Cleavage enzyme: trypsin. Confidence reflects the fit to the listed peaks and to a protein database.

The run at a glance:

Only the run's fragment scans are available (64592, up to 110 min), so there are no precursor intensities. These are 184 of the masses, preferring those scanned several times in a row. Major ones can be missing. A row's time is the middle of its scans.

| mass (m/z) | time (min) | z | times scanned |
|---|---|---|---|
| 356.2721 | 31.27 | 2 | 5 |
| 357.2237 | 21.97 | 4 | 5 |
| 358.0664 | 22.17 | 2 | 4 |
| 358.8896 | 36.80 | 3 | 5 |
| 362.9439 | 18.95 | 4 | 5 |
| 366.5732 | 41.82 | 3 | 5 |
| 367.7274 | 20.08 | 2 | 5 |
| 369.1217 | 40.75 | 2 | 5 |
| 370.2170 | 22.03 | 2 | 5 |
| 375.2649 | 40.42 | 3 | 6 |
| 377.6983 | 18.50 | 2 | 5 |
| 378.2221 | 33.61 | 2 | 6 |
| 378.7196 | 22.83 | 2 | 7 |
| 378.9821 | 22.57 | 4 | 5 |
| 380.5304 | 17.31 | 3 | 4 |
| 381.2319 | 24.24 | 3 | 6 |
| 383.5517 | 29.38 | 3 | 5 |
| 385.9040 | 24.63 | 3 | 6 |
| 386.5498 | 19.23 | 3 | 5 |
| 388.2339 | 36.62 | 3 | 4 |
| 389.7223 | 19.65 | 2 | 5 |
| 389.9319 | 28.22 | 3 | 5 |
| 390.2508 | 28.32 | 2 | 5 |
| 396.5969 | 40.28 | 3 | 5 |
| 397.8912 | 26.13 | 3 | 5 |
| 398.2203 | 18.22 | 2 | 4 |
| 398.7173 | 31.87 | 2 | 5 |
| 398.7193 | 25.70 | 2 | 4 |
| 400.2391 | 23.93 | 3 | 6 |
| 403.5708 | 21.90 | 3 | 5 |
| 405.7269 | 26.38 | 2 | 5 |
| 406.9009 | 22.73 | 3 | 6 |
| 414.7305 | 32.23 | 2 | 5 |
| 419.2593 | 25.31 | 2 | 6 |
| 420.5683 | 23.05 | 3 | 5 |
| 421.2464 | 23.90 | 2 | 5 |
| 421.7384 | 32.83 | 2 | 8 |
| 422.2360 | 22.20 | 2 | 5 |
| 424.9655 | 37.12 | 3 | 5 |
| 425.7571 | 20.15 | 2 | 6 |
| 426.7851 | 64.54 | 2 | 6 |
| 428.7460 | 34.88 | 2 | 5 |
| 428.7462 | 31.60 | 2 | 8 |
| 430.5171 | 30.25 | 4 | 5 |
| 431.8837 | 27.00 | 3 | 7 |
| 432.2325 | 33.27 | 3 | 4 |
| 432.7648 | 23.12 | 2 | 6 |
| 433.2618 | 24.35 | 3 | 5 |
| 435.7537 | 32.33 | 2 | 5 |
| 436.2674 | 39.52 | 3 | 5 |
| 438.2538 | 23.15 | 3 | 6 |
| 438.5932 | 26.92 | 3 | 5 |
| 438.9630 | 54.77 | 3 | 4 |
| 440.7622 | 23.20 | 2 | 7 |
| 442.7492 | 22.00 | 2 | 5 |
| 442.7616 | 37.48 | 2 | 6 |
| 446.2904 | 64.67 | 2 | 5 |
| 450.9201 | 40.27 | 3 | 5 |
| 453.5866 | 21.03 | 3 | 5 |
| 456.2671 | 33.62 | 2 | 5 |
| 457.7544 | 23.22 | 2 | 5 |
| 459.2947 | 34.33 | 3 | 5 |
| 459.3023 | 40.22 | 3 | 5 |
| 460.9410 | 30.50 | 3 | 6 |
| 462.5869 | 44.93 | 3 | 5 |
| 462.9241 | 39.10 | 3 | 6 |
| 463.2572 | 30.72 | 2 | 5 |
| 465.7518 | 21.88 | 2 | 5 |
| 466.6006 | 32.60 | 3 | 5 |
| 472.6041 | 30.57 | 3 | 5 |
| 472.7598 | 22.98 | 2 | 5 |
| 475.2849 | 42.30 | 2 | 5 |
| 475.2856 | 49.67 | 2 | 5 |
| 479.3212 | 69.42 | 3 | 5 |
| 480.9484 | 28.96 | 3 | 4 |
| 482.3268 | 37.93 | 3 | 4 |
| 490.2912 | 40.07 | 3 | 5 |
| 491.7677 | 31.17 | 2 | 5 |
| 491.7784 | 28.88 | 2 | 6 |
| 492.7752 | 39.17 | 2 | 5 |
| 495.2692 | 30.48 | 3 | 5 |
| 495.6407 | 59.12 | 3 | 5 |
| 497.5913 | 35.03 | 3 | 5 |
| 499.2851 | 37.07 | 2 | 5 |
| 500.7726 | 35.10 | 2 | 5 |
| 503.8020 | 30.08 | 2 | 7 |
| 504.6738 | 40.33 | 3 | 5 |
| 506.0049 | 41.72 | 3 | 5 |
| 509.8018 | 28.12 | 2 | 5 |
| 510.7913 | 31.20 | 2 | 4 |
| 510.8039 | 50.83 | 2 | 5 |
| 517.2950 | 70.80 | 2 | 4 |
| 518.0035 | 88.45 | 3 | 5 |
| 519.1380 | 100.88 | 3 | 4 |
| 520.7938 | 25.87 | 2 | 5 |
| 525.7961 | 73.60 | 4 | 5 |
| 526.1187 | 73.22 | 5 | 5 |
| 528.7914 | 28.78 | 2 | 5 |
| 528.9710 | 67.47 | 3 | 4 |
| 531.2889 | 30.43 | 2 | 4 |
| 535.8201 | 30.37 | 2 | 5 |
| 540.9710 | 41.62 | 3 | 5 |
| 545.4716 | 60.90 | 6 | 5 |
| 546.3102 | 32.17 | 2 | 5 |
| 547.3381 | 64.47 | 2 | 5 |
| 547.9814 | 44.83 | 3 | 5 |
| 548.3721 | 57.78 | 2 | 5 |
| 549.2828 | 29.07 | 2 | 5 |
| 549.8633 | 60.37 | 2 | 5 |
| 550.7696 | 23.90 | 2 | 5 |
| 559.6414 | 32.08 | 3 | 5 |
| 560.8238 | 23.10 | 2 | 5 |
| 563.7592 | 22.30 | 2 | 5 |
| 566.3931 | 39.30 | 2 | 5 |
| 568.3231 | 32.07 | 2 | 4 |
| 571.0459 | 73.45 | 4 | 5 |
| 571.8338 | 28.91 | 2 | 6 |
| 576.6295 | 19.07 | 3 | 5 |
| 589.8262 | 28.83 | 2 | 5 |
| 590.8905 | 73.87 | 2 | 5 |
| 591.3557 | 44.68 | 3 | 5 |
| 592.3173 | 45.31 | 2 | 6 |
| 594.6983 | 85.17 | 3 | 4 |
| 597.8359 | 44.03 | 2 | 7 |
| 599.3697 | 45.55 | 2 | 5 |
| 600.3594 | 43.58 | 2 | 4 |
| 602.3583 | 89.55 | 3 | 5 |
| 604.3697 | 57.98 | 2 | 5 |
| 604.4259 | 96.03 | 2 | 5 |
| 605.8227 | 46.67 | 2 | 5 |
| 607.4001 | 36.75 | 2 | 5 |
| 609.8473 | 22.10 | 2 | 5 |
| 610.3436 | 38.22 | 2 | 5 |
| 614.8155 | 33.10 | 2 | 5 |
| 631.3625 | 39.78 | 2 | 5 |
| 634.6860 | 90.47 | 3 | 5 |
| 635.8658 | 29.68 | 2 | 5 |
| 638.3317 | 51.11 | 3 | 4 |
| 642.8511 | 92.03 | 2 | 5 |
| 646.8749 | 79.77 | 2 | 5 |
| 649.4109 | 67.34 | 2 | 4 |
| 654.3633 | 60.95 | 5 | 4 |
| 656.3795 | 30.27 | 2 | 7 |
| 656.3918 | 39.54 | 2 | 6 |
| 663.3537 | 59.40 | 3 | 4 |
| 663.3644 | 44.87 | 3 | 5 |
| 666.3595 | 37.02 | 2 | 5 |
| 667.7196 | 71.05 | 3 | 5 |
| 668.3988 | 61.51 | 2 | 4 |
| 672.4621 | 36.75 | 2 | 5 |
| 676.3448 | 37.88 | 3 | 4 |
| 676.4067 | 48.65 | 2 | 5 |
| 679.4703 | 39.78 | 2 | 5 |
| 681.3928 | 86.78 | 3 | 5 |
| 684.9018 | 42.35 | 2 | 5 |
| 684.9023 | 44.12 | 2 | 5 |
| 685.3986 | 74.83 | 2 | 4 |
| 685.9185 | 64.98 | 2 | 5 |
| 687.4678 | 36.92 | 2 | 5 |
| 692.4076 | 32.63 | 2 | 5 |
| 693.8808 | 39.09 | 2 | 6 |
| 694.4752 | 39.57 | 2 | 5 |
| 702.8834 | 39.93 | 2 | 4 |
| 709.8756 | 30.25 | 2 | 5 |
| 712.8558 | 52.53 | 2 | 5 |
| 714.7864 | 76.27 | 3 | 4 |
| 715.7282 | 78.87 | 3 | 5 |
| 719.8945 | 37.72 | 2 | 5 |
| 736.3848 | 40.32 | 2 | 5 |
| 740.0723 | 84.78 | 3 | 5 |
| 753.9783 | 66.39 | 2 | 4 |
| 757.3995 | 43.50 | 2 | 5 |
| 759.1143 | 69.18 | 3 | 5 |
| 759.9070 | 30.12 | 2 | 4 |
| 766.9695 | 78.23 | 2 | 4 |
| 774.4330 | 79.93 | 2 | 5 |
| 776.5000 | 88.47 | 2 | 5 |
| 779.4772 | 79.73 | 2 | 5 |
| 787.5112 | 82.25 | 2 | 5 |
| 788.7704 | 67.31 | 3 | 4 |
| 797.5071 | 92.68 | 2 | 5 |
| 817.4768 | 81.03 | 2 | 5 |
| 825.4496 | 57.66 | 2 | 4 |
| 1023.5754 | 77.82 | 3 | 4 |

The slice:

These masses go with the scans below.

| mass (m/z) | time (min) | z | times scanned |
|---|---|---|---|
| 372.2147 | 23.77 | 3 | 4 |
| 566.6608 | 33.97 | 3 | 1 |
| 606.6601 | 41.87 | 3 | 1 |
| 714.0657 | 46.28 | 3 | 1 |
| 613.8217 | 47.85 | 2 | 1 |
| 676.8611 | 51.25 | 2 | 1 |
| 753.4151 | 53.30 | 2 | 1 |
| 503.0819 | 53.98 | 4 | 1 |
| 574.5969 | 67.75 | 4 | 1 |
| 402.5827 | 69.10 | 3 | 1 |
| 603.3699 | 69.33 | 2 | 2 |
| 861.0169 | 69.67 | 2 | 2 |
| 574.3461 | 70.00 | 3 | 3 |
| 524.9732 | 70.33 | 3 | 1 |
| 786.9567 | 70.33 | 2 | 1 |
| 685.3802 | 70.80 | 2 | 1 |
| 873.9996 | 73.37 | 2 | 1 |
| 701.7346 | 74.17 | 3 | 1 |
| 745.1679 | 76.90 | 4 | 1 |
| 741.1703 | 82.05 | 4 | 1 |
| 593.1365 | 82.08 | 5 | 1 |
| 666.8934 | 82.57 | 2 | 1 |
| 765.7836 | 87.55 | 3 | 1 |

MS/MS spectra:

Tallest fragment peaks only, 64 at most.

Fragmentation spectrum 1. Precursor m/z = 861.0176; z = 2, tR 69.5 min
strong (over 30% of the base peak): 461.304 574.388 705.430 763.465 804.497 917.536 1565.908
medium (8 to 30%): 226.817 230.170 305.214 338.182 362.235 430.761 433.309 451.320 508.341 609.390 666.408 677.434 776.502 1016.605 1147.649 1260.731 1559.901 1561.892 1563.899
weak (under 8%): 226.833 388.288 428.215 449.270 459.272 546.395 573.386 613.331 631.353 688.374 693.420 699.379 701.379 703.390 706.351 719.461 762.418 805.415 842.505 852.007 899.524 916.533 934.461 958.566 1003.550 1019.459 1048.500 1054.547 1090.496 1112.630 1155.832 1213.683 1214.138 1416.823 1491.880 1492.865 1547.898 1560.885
Possible sequences:
1) [+304.2071]-GVLMVGPPGTGK[+304.2071] - 99%
Explained peaks: {"305.214": "whole tag", "362.235": "b1", "430.761": "y6(2+)", "433.309": "a2", "451.320": "y1", "459.272": "y7(2+)", "461.304": "b2", "508.341": "y2", "546.395": "a3", "574.388": "b3", "609.390": "y3", "666.408": "y4", "677.434": "a4", "705.430": "b4", "763.465": "y5", "776.502": "a5", "804.497": "b5", "842.505": "y6-H2O", "852.007": "parent-H2O(2+)", "899.524": "y7-H2O", "917.536": "y7", "958.566": "b7", "1016.605": "y8", "1147.649": "y9", "1213.683": "b10", "1260.731": "y10"}

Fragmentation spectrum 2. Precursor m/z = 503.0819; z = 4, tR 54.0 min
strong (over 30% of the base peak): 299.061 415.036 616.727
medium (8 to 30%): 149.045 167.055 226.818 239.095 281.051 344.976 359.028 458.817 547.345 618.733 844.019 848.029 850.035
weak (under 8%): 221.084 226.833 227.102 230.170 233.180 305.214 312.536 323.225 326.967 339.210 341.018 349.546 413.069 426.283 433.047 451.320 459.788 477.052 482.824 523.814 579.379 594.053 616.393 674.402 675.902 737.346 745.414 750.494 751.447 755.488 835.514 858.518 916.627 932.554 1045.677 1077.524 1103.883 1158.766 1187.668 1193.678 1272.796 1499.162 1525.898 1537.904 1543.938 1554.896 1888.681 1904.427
Possible sequences:
1) [+304.2071]-K[+304.2071]NLEPLK[+304.2071]VR - 55%
2) [+304.2071]-K[+304.2071]NIEPLK[+304.2071]VR - 35%
Explained peaks for the leading candidate: {"305.214": "whole tag", "426.283": "b2(2+)", "458.817": "y5(2+)", "482.824": "b3(2+)", "547.345": "b4(2+)", "579.379": "b7(3+)", "916.627": "y5", "1045.677": "y6", "1158.766": "y7", "1272.796": "y8"}

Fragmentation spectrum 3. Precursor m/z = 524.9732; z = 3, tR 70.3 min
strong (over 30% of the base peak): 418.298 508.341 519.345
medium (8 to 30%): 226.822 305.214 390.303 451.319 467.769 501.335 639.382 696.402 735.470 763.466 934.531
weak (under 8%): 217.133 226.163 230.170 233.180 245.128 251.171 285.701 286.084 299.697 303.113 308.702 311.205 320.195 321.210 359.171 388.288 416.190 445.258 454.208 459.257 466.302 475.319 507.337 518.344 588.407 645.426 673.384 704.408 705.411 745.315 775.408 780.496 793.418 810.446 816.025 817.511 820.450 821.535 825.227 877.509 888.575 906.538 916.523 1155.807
Possible sequences:
1) [+304.2071]-ITPFNGMGK[+304.2071] - 99%
Explained peaks: {"217.133": "int(PF-CO)", "226.163": "y1(2+)", "245.128": "int(PF)", "303.113": "int(NGM)", "305.214": "whole tag", "320.195": "y3(2+)", "359.171": "int(PFN)", "390.303": "a1", "416.190": "int(PFNG)", "418.298": "b1", "451.319": "y1", "501.335": "b2-H2O", "508.341": "y2", "519.345": "b2", "588.407": "a3", "639.382": "y3", "696.402": "y4", "735.470": "a4", "763.466": "b4", "793.418": "y5-NH3", "810.446": "y5", "877.509": "b5", "906.538": "a6", "916.523": "b6-H2O", "934.531": "b6"}

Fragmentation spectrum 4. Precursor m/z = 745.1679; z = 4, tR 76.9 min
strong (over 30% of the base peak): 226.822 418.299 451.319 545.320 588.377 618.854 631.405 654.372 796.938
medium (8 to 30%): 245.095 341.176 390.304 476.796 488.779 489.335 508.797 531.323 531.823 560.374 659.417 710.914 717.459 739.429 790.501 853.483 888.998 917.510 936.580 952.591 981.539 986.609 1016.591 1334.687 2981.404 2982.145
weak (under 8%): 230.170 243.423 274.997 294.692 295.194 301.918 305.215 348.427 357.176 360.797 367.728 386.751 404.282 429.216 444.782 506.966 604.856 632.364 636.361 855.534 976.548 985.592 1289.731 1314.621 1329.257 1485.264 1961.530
Possible sequences:
1) [+304.2071]-RTNVSNIFAIGDIAGQPM[+15.9949]LAHK[+304.2071] - 99%
Explained peaks: {"245.095": "int(PM[+15.9949])", "294.692": "y2(2+)", "305.215": "whole tag", "357.176": "int(AIGD)", "386.751": "y4(2+)", "429.216": "int(PM[+15.9949]LA)", "451.319": "y1", "476.796": "y6-CH4SO(2+)", "488.779": "b6(2+)", "508.797": "y6(2+)", "545.320": "b7(2+)", "588.377": "y2", "618.854": "b8(2+)", "654.372": "b9(2+)", "659.417": "y3", "710.914": "b10(2+)", "739.429": "b11(2+)", "796.938": "b12(2+)", "853.483": "b13(2+)", "855.534": "y5-CH4SO", "888.998": "b14(2+)", "917.510": "b15(2+)", "952.591": "y6-CH4SO", "976.548": "b6", "981.539": "b16(2+)", "1016.591": "y6", "1289.731": "b9-H2O"}

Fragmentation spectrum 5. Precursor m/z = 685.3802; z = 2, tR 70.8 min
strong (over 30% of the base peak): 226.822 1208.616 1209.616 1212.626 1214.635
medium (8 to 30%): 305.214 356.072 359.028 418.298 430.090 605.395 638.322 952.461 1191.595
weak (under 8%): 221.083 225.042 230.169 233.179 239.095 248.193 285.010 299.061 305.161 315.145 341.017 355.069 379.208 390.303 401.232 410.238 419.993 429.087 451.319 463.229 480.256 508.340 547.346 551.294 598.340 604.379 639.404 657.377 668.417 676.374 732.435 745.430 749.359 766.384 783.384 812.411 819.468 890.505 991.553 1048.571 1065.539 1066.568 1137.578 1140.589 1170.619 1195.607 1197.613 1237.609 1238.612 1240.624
Possible sequences:
1) [+304.2071]-LWQSATGFR - 99%
Explained peaks: {"305.161": "y2-NH3", "305.214": "whole tag", "379.208": "y3", "390.303": "a1", "418.298": "b1", "463.229": "y4-NH3", "480.256": "y4", "551.294": "y5", "604.379": "b2", "638.322": "y6", "676.374": "parent-H2O(2+)", "732.435": "b3", "749.359": "y7-NH3", "766.384": "y7", "819.468": "b4", "890.505": "b5", "952.461": "y8", "991.553": "b6", "1048.571": "b7"}

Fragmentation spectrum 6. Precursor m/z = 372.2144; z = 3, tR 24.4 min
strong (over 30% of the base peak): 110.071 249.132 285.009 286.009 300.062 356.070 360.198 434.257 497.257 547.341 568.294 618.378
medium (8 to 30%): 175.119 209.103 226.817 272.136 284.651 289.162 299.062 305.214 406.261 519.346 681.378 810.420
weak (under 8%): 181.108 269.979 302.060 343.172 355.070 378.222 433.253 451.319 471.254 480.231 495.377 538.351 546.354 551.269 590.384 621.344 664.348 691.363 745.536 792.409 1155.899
Possible sequences:
1) [+304.2071]-EIAHANR - 99%
Explained peaks: {"110.071": "immonium H", "175.119": "y1", "181.108": "int(AH-CO)", "209.103": "int(AH)", "249.132": "y4(2+)", "272.136": "y2-NH3", "284.651": "y5(2+)", "289.162": "y2", "305.214": "whole tag", "343.172": "y3-NH3", "360.198": "y3", "378.222": "b4(2+)", "406.261": "a1", "434.257": "b1", "480.231": "y4-NH3", "497.257": "y4", "519.346": "a2", "547.341": "b2", "551.269": "y5-NH3", "568.294": "y5", "590.384": "a3", "618.378": "b3", "664.348": "y6-NH3", "681.378": "y6"}

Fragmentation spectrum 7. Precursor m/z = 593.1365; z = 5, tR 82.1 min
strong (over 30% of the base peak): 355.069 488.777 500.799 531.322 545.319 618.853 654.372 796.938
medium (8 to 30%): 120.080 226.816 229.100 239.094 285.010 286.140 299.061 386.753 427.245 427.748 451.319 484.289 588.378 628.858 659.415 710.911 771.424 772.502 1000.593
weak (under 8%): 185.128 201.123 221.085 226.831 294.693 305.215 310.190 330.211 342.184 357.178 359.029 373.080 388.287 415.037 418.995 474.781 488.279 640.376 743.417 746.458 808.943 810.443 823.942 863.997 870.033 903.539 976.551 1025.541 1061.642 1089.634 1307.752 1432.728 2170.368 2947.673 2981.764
Relative to scan 4, the neutral mass is about 16.00 Da lighter. Shared peaks include that scan's b9(2+), b10(2+), b12(2+), y1, y2, y2(2+), y3 and y4(2+). Shifted by that mass, divided by the ion's charge: scan 4's y6 to 1000.593, y6(2+) to 500.799.
Possible sequences:
1) [+304.2071]-RTNVSNIFAIGDIAGQPMLAHK[+304.2071] - 99%
Explained peaks: {"120.080": "immonium F", "185.128": "int(AI)", "229.100": "int(PM)", "286.140": "int(IGD)", "294.693": "y2(2+)", "305.215": "whole tag", "330.211": "y3(2+)", "342.184": "int(PML)", "357.178": "int(AIGD)", "386.753": "y4(2+)", "451.319": "y1", "488.777": "b6(2+)", "500.799": "y6(2+)", "545.319": "b7(2+)", "588.378": "y2", "618.853": "b8(2+)", "628.858": "y9(2+)", "654.372": "b9(2+)", "659.415": "y3", "710.911": "b10(2+)", "771.424": "y12(2+)", "772.502": "y4", "796.938": "b12(2+)", "903.539": "y5", "976.551": "b6", "1000.593": "y6", "1061.642": "a7", "1089.634": "b7"}

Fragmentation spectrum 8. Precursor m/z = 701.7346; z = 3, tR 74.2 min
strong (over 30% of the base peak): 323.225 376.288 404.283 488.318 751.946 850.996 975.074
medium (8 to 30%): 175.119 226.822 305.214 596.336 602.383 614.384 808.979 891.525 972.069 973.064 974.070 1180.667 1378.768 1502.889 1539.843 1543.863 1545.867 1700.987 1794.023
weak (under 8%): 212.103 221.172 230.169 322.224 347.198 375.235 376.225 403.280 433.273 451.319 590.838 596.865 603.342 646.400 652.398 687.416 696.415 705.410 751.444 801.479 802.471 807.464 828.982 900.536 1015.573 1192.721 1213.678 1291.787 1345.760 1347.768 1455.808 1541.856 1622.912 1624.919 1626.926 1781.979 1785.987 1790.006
Possible sequences:
1) [+304.2071]-QYPLQLTGFHYK[+304.2071] - 90%
Explained peaks: {"305.214": "whole tag", "376.225": "y3(2+)", "433.273": "b1", "451.319": "y1", "596.336": "b2", "614.384": "y2", "751.444": "y3"}

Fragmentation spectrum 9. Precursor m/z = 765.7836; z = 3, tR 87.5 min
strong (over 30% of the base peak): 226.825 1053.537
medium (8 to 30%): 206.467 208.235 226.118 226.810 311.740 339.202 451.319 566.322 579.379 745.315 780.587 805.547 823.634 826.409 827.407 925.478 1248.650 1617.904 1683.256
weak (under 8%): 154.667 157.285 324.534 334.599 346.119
Possible sequences:
1) [+304.2071]-FNMEVQPQLVLLQK[+304.2071] - 99%
Explained peaks: {"339.202": "int(PQL)", "451.319": "y1", "566.322": "b2", "579.379": "y2", "805.547": "y4", "826.409": "b4", "925.478": "b5", "1053.537": "b6"}

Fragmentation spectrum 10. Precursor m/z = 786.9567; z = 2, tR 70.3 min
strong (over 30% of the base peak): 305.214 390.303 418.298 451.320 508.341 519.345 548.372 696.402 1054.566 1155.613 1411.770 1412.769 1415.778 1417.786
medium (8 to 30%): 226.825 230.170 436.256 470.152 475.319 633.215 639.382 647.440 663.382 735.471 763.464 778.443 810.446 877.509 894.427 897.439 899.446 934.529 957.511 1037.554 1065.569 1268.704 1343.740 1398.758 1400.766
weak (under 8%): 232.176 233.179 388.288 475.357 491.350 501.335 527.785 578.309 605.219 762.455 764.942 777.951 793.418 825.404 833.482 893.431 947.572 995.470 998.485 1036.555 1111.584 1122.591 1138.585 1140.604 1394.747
The same neutral mass as scan 3, in a different charge state and at about the same time. Shared peaks include scan 3's b4, b5, b6, y1, y2, y3, y4 and y5.
Possible sequences:
1) [+304.2071]-ITPFNGMGK[+304.2071] - 99%
Explained peaks: {"305.214": "whole tag", "390.303": "a1", "418.298": "b1", "451.320": "y1", "491.350": "a2", "501.335": "b2-H2O", "508.341": "y2", "519.345": "b2", "527.785": "y7(2+)", "578.309": "y8(2+)", "639.382": "y3", "696.402": "y4", "735.471": "a4", "763.464": "b4", "777.951": "parent-H2O(2+)", "778.443": "parent-NH3(2+)", "793.418": "y5-NH3", "810.446": "y5", "877.509": "b5", "934.529": "b6", "957.511": "y6", "1054.566": "y7", "1065.569": "b7", "1122.591": "b8", "1138.585": "y8-NH3", "1155.613": "y8"}

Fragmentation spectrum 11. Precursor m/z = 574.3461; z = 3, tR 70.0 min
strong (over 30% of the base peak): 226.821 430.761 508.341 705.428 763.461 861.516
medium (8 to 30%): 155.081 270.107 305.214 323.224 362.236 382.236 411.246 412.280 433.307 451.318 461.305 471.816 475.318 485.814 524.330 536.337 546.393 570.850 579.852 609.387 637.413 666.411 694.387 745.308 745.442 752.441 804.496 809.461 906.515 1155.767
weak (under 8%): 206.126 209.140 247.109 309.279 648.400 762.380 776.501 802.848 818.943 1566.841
The same neutral mass as scan 1, at another charge. Shared peaks include scan 1's b4, b5, y1, y2, y3, y4, y5 and y6(2+).
Possible sequences:
1) [+304.2071]-GVLMVGPPGTGK[+304.2071] - 99%
Explained peaks: {"155.081": "int(GP)", "305.214": "whole tag", "362.236": "b1", "382.236": "y5(2+)", "430.761": "y6(2+)", "433.307": "a2", "451.318": "y1", "461.305": "b2", "508.341": "y2", "546.393": "a3", "609.387": "y3", "648.400": "y4-H2O", "666.411": "y4", "705.428": "b4", "763.461": "y5", "776.501": "a5", "804.496": "b5", "861.516": "b6"}

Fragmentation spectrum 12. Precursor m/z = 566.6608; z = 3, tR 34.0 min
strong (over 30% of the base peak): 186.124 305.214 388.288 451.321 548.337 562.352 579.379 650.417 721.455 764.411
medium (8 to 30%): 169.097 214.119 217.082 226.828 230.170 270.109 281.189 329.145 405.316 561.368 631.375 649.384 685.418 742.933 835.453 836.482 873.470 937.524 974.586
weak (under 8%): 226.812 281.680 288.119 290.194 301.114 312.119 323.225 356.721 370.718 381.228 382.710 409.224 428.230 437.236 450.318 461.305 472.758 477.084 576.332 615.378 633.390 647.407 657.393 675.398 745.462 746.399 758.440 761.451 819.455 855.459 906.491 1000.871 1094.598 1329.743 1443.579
Possible sequences:
1) NVDK[+304.2071]TDAAQK[+304.2071] - 99%
Explained peaks: {"186.124": "a2", "214.119": "b2", "217.082": "int(TD)", "270.109": "int(TDA-H2O)", "281.680": "y2-NH3(2+)", "288.119": "int(TDA)", "290.194": "y2(2+)", "305.214": "whole tag", "312.119": "b3-NH3", "329.145": "b3", "381.228": "b4(2+)", "451.321": "y1", "548.337": "int(DK[+304.2071])", "561.368": "y2-H2O", "562.352": "y2-NH3", "579.379": "y2", "631.375": "int(DK[+304.2071]T-H2O)", "633.390": "y3-NH3", "647.407": "int(VDK[+304.2071])", "649.384": "int(DK[+304.2071]T)", "650.417": "y3", "685.418": "y7(2+)", "721.455": "y4", "742.933": "y8(2+)", "761.451": "b4", "764.411": "int(DK[+304.2071]TD)", "819.455": "y5-NH3", "836.482": "y5", "937.524": "y6"}

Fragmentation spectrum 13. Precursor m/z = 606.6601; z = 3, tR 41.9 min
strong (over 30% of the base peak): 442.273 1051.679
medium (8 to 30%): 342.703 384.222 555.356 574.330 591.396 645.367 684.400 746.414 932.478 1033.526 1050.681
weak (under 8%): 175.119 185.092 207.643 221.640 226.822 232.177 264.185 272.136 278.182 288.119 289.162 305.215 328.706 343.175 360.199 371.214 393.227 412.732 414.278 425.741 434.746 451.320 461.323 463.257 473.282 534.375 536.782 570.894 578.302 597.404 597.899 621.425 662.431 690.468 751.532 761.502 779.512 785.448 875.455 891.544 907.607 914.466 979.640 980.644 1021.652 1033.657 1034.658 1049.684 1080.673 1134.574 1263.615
Possible sequences:
1) [+304.2071]-HLETTGETATLANR - 99%
Explained peaks: {"175.119": "y1", "221.640": "b1(2+)", "272.136": "y2-NH3", "278.182": "b2(2+)", "288.119": "int(TGE)", "289.162": "y2", "305.215": "whole tag", "342.703": "b3(2+)", "343.175": "y3-NH3", "360.199": "y3", "384.222": "b4-H2O(2+)", "393.227": "b4(2+)", "414.278": "a1", "434.746": "b5-H2O(2+)", "442.273": "b1", "463.257": "b6-H2O(2+)", "473.282": "y4", "536.782": "b7(2+)", "555.356": "b2", "574.330": "y5", "578.302": "b8-H2O(2+)", "645.367": "y6", "684.400": "b3", "746.414": "y7", "785.448": "b4", "875.455": "y8", "914.466": "y9-H2O", "932.478": "y9", "1033.526": "y10", "1134.574": "y11", "1263.615": "y12"}

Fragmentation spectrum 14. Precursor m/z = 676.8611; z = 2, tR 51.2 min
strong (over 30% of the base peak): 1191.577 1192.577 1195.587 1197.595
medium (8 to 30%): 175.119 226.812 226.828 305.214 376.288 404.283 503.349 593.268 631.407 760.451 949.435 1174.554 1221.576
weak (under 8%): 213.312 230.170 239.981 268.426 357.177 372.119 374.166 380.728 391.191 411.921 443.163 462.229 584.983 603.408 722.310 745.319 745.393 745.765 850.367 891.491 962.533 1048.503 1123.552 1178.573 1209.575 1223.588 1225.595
Possible sequences:
1) [+304.2071]-VVQEMASER - 99%
Explained peaks: {"175.119": "y1", "305.214": "whole tag", "357.177": "int(VQE)", "374.166": "y3-NH3", "376.288": "a1", "391.191": "y3", "404.283": "b1", "462.229": "y4", "503.349": "b2", "593.268": "y5", "603.408": "a3", "631.407": "b3", "722.310": "y6", "760.451": "b4", "850.367": "y7", "891.491": "b5", "949.435": "y8", "962.533": "b6"}

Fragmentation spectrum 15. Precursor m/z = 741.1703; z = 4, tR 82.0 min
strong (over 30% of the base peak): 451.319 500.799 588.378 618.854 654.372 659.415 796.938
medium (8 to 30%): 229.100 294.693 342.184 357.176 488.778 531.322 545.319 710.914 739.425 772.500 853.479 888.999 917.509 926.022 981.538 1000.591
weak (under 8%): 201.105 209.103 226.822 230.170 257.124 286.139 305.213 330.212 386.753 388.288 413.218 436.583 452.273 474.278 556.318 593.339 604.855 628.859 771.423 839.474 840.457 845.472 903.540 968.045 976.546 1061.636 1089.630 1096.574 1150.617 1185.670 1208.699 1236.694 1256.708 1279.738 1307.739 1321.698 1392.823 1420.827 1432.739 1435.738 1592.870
The same neutral mass as scan 7, at another charge and at about the same time. Recurring here: scan 7's y3(2+), y4, y4(2+), y5, y6, y6(2+), y9(2+) and y12(2+).
Possible sequences:
1) [+304.2071]-RTNVSNIFAIGDIAGQPMLAHK[+304.2071] - 99%
Explained peaks: {"201.105": "int(PM-CO)", "209.103": "int(AH)", "229.100": "int(PM)", "257.124": "int(AGQ)", "286.139": "int(IGD)", "294.693": "y2(2+)", "305.213": "whole tag", "330.212": "y3(2+)", "342.184": "int(PML)", "357.176": "int(AIGD)", "386.753": "y4(2+)", "413.218": "int(PMLA)", "451.319": "y1", "452.273": "y5(2+)", "488.778": "b6(2+)", "500.799": "y6(2+)", "545.319": "b7(2+)", "556.318": "y7-NH3(2+)", "588.378": "y2", "593.339": "y8(2+)", "618.854": "b8(2+)", "628.859": "y9(2+)", "654.372": "b9(2+)", "659.415": "y3", "710.914": "b10(2+)", "739.425": "b11(2+)", "771.423": "y12(2+)", "772.500": "y4", "796.938": "b12(2+)", "845.472": "b5-NH3", "853.479": "b13(2+)", "888.999": "b14(2+)", "903.540": "y5", "917.509": "b15(2+)", "976.546": "b6", "981.538": "b16(2+)", "1000.591": "y6", "1061.636": "a7", "1089.630": "b7", "1185.670": "y8", "1208.699": "a8", "1236.694": "b8", "1256.708": "y9", "1279.738": "a9", "1307.739": "b9", "1392.823": "a10", "1420.827": "b10", "1592.870": "b12"}

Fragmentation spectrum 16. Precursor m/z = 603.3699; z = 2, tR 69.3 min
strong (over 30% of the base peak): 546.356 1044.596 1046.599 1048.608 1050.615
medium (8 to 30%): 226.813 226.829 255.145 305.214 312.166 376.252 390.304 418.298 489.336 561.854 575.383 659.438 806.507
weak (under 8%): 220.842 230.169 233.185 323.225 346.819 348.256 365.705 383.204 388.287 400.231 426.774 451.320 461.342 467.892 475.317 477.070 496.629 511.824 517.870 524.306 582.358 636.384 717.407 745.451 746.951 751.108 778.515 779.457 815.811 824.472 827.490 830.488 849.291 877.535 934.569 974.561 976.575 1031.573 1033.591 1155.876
Possible sequences:
1) [+304.2071]-ALIGFAGPR - 95%
2) [+304.2071]-ALGIFAGPR - 5%
Explained peaks for the leading candidate: {"255.145": "y2-NH3", "305.214": "whole tag", "312.166": "y3-NH3", "348.256": "a1", "376.252": "b1", "383.204": "y4-NH3", "400.231": "y4", "461.342": "a2", "489.336": "b2", "659.438": "b4", "717.407": "y7", "778.515": "a5", "806.507": "b5", "830.488": "y8", "934.569": "b7"}

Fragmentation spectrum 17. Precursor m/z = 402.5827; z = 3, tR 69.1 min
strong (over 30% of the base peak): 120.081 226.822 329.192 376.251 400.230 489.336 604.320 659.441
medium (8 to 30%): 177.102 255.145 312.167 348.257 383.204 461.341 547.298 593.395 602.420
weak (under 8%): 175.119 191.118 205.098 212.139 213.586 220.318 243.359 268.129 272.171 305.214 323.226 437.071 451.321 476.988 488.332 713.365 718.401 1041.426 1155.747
The same neutral mass as scan 16, in a different charge state and at about the same time. Recurring here: scan 16's b1, b2, b4 and y4.
Possible sequences:
1) [+304.2071]-ALIGFAGPR - 99%
Explained peaks: {"120.081": "immonium F", "175.119": "y1", "177.102": "int(GF-CO)", "205.098": "int(GF)", "255.145": "y2-NH3", "272.171": "y2", "305.214": "whole tag", "312.167": "y3-NH3", "329.192": "y3", "348.257": "a1", "376.251": "b1", "383.204": "y4-NH3", "400.230": "y4", "461.341": "a2", "489.336": "b2", "547.298": "y5", "602.420": "b3", "604.320": "y6", "659.441": "b4"}

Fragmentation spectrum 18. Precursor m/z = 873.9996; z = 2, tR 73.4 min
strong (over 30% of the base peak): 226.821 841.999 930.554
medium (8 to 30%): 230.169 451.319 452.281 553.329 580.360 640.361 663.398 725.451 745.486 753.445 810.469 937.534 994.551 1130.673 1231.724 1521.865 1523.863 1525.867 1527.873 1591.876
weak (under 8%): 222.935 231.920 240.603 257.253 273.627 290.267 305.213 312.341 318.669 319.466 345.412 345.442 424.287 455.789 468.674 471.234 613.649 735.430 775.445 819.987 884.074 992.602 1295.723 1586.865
Possible sequences:
1) [+304.2071]-FTSIGPLM[+15.9949]EK[+304.2071] - 99%
Explained peaks: {"305.213": "whole tag", "424.287": "a1", "451.319": "y1", "452.281": "b1", "553.329": "b2", "580.360": "y2", "640.361": "b3", "663.398": "y3-CH4SO", "725.451": "a4", "735.430": "b4-H2O", "753.445": "b4", "810.469": "b5", "841.999": "parent-CH4SO(2+)", "930.554": "y6-CH4SO", "937.534": "y5", "994.551": "y6", "1130.673": "y8-CH4SO", "1231.724": "y9-CH4SO", "1295.723": "y9"}

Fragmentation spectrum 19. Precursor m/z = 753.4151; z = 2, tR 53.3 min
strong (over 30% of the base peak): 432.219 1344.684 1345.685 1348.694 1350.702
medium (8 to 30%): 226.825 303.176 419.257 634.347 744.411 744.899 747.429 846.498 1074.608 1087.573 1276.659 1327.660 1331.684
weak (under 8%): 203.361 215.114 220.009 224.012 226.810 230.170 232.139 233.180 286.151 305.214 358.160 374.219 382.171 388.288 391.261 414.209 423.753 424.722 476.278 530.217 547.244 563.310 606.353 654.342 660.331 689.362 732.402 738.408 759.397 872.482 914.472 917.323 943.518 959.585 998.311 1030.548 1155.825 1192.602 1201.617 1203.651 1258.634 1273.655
Possible sequences:
1) [+304.2071]-NGSALVIDEAGR - 99%
Explained peaks: {"215.114": "y2-NH3", "232.139": "y2", "286.151": "y3-NH3", "303.176": "y3", "305.214": "whole tag", "358.160": "int(IDE)", "391.261": "a1", "414.209": "y4-H2O", "419.257": "b1", "432.219": "y4", "476.278": "b2", "530.217": "y5-NH3", "547.244": "y5", "563.310": "b3", "606.353": "a4", "634.347": "b4", "660.331": "y6", "744.411": "parent-H2O(2+)", "744.899": "parent-NH3(2+)", "747.429": "b5", "759.397": "y7", "846.498": "b6", "872.482": "y8", "943.518": "y9", "959.585": "b7", "1030.548": "y10", "1074.608": "b8", "1087.573": "y11", "1203.651": "b9"}

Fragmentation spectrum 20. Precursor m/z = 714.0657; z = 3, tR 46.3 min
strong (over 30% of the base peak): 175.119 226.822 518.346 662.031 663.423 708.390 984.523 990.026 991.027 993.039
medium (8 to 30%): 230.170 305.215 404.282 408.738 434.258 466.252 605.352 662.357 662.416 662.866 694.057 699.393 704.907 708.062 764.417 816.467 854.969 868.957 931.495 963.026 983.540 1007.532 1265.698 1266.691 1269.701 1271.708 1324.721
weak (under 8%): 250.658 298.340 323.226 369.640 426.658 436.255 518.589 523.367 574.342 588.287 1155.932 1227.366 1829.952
Possible sequences:
1) [+304.2071]-VK[+304.2071]EEDDIEAATRR - 99%
Explained peaks: {"175.119": "y1", "305.215": "whole tag", "404.282": "b1", "408.738": "y7(2+)", "466.252": "y8(2+)", "574.342": "y5", "588.287": "y10(2+)", "605.352": "b5(2+)", "662.866": "b6(2+)", "708.062": "parent-H2O(3+)", "708.390": "parent-NH3(3+)", "816.467": "y7", "854.969": "b10(2+)", "868.957": "y12(2+)", "931.495": "y8", "983.540": "b12(2+)", "1324.721": "b6"}

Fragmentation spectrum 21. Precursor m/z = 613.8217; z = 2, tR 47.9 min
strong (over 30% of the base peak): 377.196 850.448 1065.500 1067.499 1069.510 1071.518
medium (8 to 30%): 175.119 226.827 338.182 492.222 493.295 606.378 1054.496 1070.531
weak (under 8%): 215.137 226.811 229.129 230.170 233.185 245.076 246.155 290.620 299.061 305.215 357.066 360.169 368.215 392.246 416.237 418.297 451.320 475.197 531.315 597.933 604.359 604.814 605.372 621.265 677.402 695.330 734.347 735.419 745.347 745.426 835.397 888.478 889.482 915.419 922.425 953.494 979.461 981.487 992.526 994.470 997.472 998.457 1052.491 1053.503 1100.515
Possible sequences:
1) [+304.2071]-STIEDMAR - 99%
Explained peaks: {"175.119": "y1", "229.129": "y2-NH3", "246.155": "y2", "305.215": "whole tag", "360.169": "y3-NH3", "377.196": "y3", "392.246": "b1", "475.197": "y4-NH3", "492.222": "y4", "493.295": "b2", "604.814": "parent-H2O(2+)", "606.378": "b3", "621.265": "y5", "734.347": "y6", "735.419": "b4", "835.397": "y7", "850.448": "b5", "953.494": "a6", "981.487": "b6"}

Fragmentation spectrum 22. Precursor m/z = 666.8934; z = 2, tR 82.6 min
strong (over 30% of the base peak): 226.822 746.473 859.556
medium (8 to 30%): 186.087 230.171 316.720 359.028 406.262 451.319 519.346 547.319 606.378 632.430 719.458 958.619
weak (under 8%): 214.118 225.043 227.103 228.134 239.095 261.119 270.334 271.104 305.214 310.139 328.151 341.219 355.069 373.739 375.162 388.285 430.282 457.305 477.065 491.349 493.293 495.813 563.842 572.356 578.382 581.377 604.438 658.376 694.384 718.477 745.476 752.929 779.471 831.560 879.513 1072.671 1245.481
Possible sequences:
1) [+304.2071]-TILNLVNAGN - 99%
Explained peaks: {"186.087": "int(NA)", "214.118": "int(VN)", "228.134": "int(LN)", "261.119": "y3", "305.214": "whole tag", "341.219": "int(ILN)", "375.162": "y4", "406.262": "b1", "491.349": "a2", "519.346": "b2", "604.438": "a3", "632.430": "b3", "658.376": "parent-NH3(2+)", "718.477": "a4", "746.473": "b4", "831.560": "a5", "859.556": "b5", "958.619": "b6", "1072.671": "b7"}

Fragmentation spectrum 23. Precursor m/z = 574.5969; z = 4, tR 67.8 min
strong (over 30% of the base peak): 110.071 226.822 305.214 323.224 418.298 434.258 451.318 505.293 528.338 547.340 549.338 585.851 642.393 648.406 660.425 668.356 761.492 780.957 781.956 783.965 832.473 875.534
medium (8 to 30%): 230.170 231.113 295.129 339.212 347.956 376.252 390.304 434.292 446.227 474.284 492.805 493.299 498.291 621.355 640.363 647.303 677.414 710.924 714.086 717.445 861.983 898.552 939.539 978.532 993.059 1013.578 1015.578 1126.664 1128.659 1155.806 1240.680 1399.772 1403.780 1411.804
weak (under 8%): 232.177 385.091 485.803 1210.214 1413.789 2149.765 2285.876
Possible sequences:
1) [+304.2071]-IMVLNHLDGDK[+304.2071]K[+304.2071] - 99%
Explained peaks: {"110.071": "immonium H", "305.214": "whole tag", "390.304": "a1", "418.298": "b1", "434.292": "y1-NH3", "451.318": "y1", "474.284": "y7(3+)", "498.291": "b6-NH3(2+)", "528.338": "y4(2+)", "549.338": "b2", "585.851": "y5(2+)", "640.363": "b9-H2O(2+)", "642.393": "y6(2+)", "648.406": "b3", "710.924": "y7(2+)", "761.492": "b4", "875.534": "b5", "939.539": "y11(2+)"}

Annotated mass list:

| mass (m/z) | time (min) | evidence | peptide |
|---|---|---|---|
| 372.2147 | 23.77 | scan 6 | [+304.2071]-EIAHANR |
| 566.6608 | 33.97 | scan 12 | NVDK[+304.2071]TDAAQK[+304.2071] |
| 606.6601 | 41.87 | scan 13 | [+304.2071]-HLETTGETATLANR |
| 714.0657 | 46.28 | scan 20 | [+304.2071]-VK[+304.2071]EEDDIEAATRR |
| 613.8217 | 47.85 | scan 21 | [+304.2071]-STIEDMAR |
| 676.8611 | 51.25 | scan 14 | [+304.2071]-VVQEMASER |
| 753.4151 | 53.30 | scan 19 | [+304.2071]-NGSALVIDEAGR |
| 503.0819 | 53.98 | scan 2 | [+304.2071]-K[+304.2071]NLEPLK[+304.2071]VR (I or L uncertain) |
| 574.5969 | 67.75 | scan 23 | [+304.2071]-IMVLNHLDGDK[+304.2071]K[+304.2071] |
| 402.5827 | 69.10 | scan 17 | [+304.2071]-ALIGFAGPR |
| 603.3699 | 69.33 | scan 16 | [+304.2071]-ALIGFAGPR |
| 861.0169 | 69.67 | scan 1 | [+304.2071]-GVLMVGPPGTGK[+304.2071] |
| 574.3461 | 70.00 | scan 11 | [+304.2071]-GVLMVGPPGTGK[+304.2071] |
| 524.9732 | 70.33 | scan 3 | [+304.2071]-ITPFNGMGK[+304.2071] |
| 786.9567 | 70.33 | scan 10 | [+304.2071]-ITPFNGMGK[+304.2071] |
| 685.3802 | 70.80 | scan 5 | [+304.2071]-LWQSATGFR |
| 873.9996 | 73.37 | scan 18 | [+304.2071]-FTSIGPLM[+15.9949]EK[+304.2071] |
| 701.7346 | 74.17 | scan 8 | [+304.2071]-QYPLQLTGFHYK[+304.2071] |
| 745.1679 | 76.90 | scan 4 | [+304.2071]-RTNVSNIFAIGDIAGQPM[+15.9949]LAHK[+304.2071] |
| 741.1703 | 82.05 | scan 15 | [+304.2071]-RTNVSNIFAIGDIAGQPMLAHK[+304.2071] |
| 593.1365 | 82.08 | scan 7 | [+304.2071]-RTNVSNIFAIGDIAGQPMLAHK[+304.2071] |
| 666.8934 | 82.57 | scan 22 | [+304.2071]-TILNLVNAGN |
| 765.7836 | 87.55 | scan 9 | [+304.2071]-FNMEVQPQLVLLQK[+304.2071] |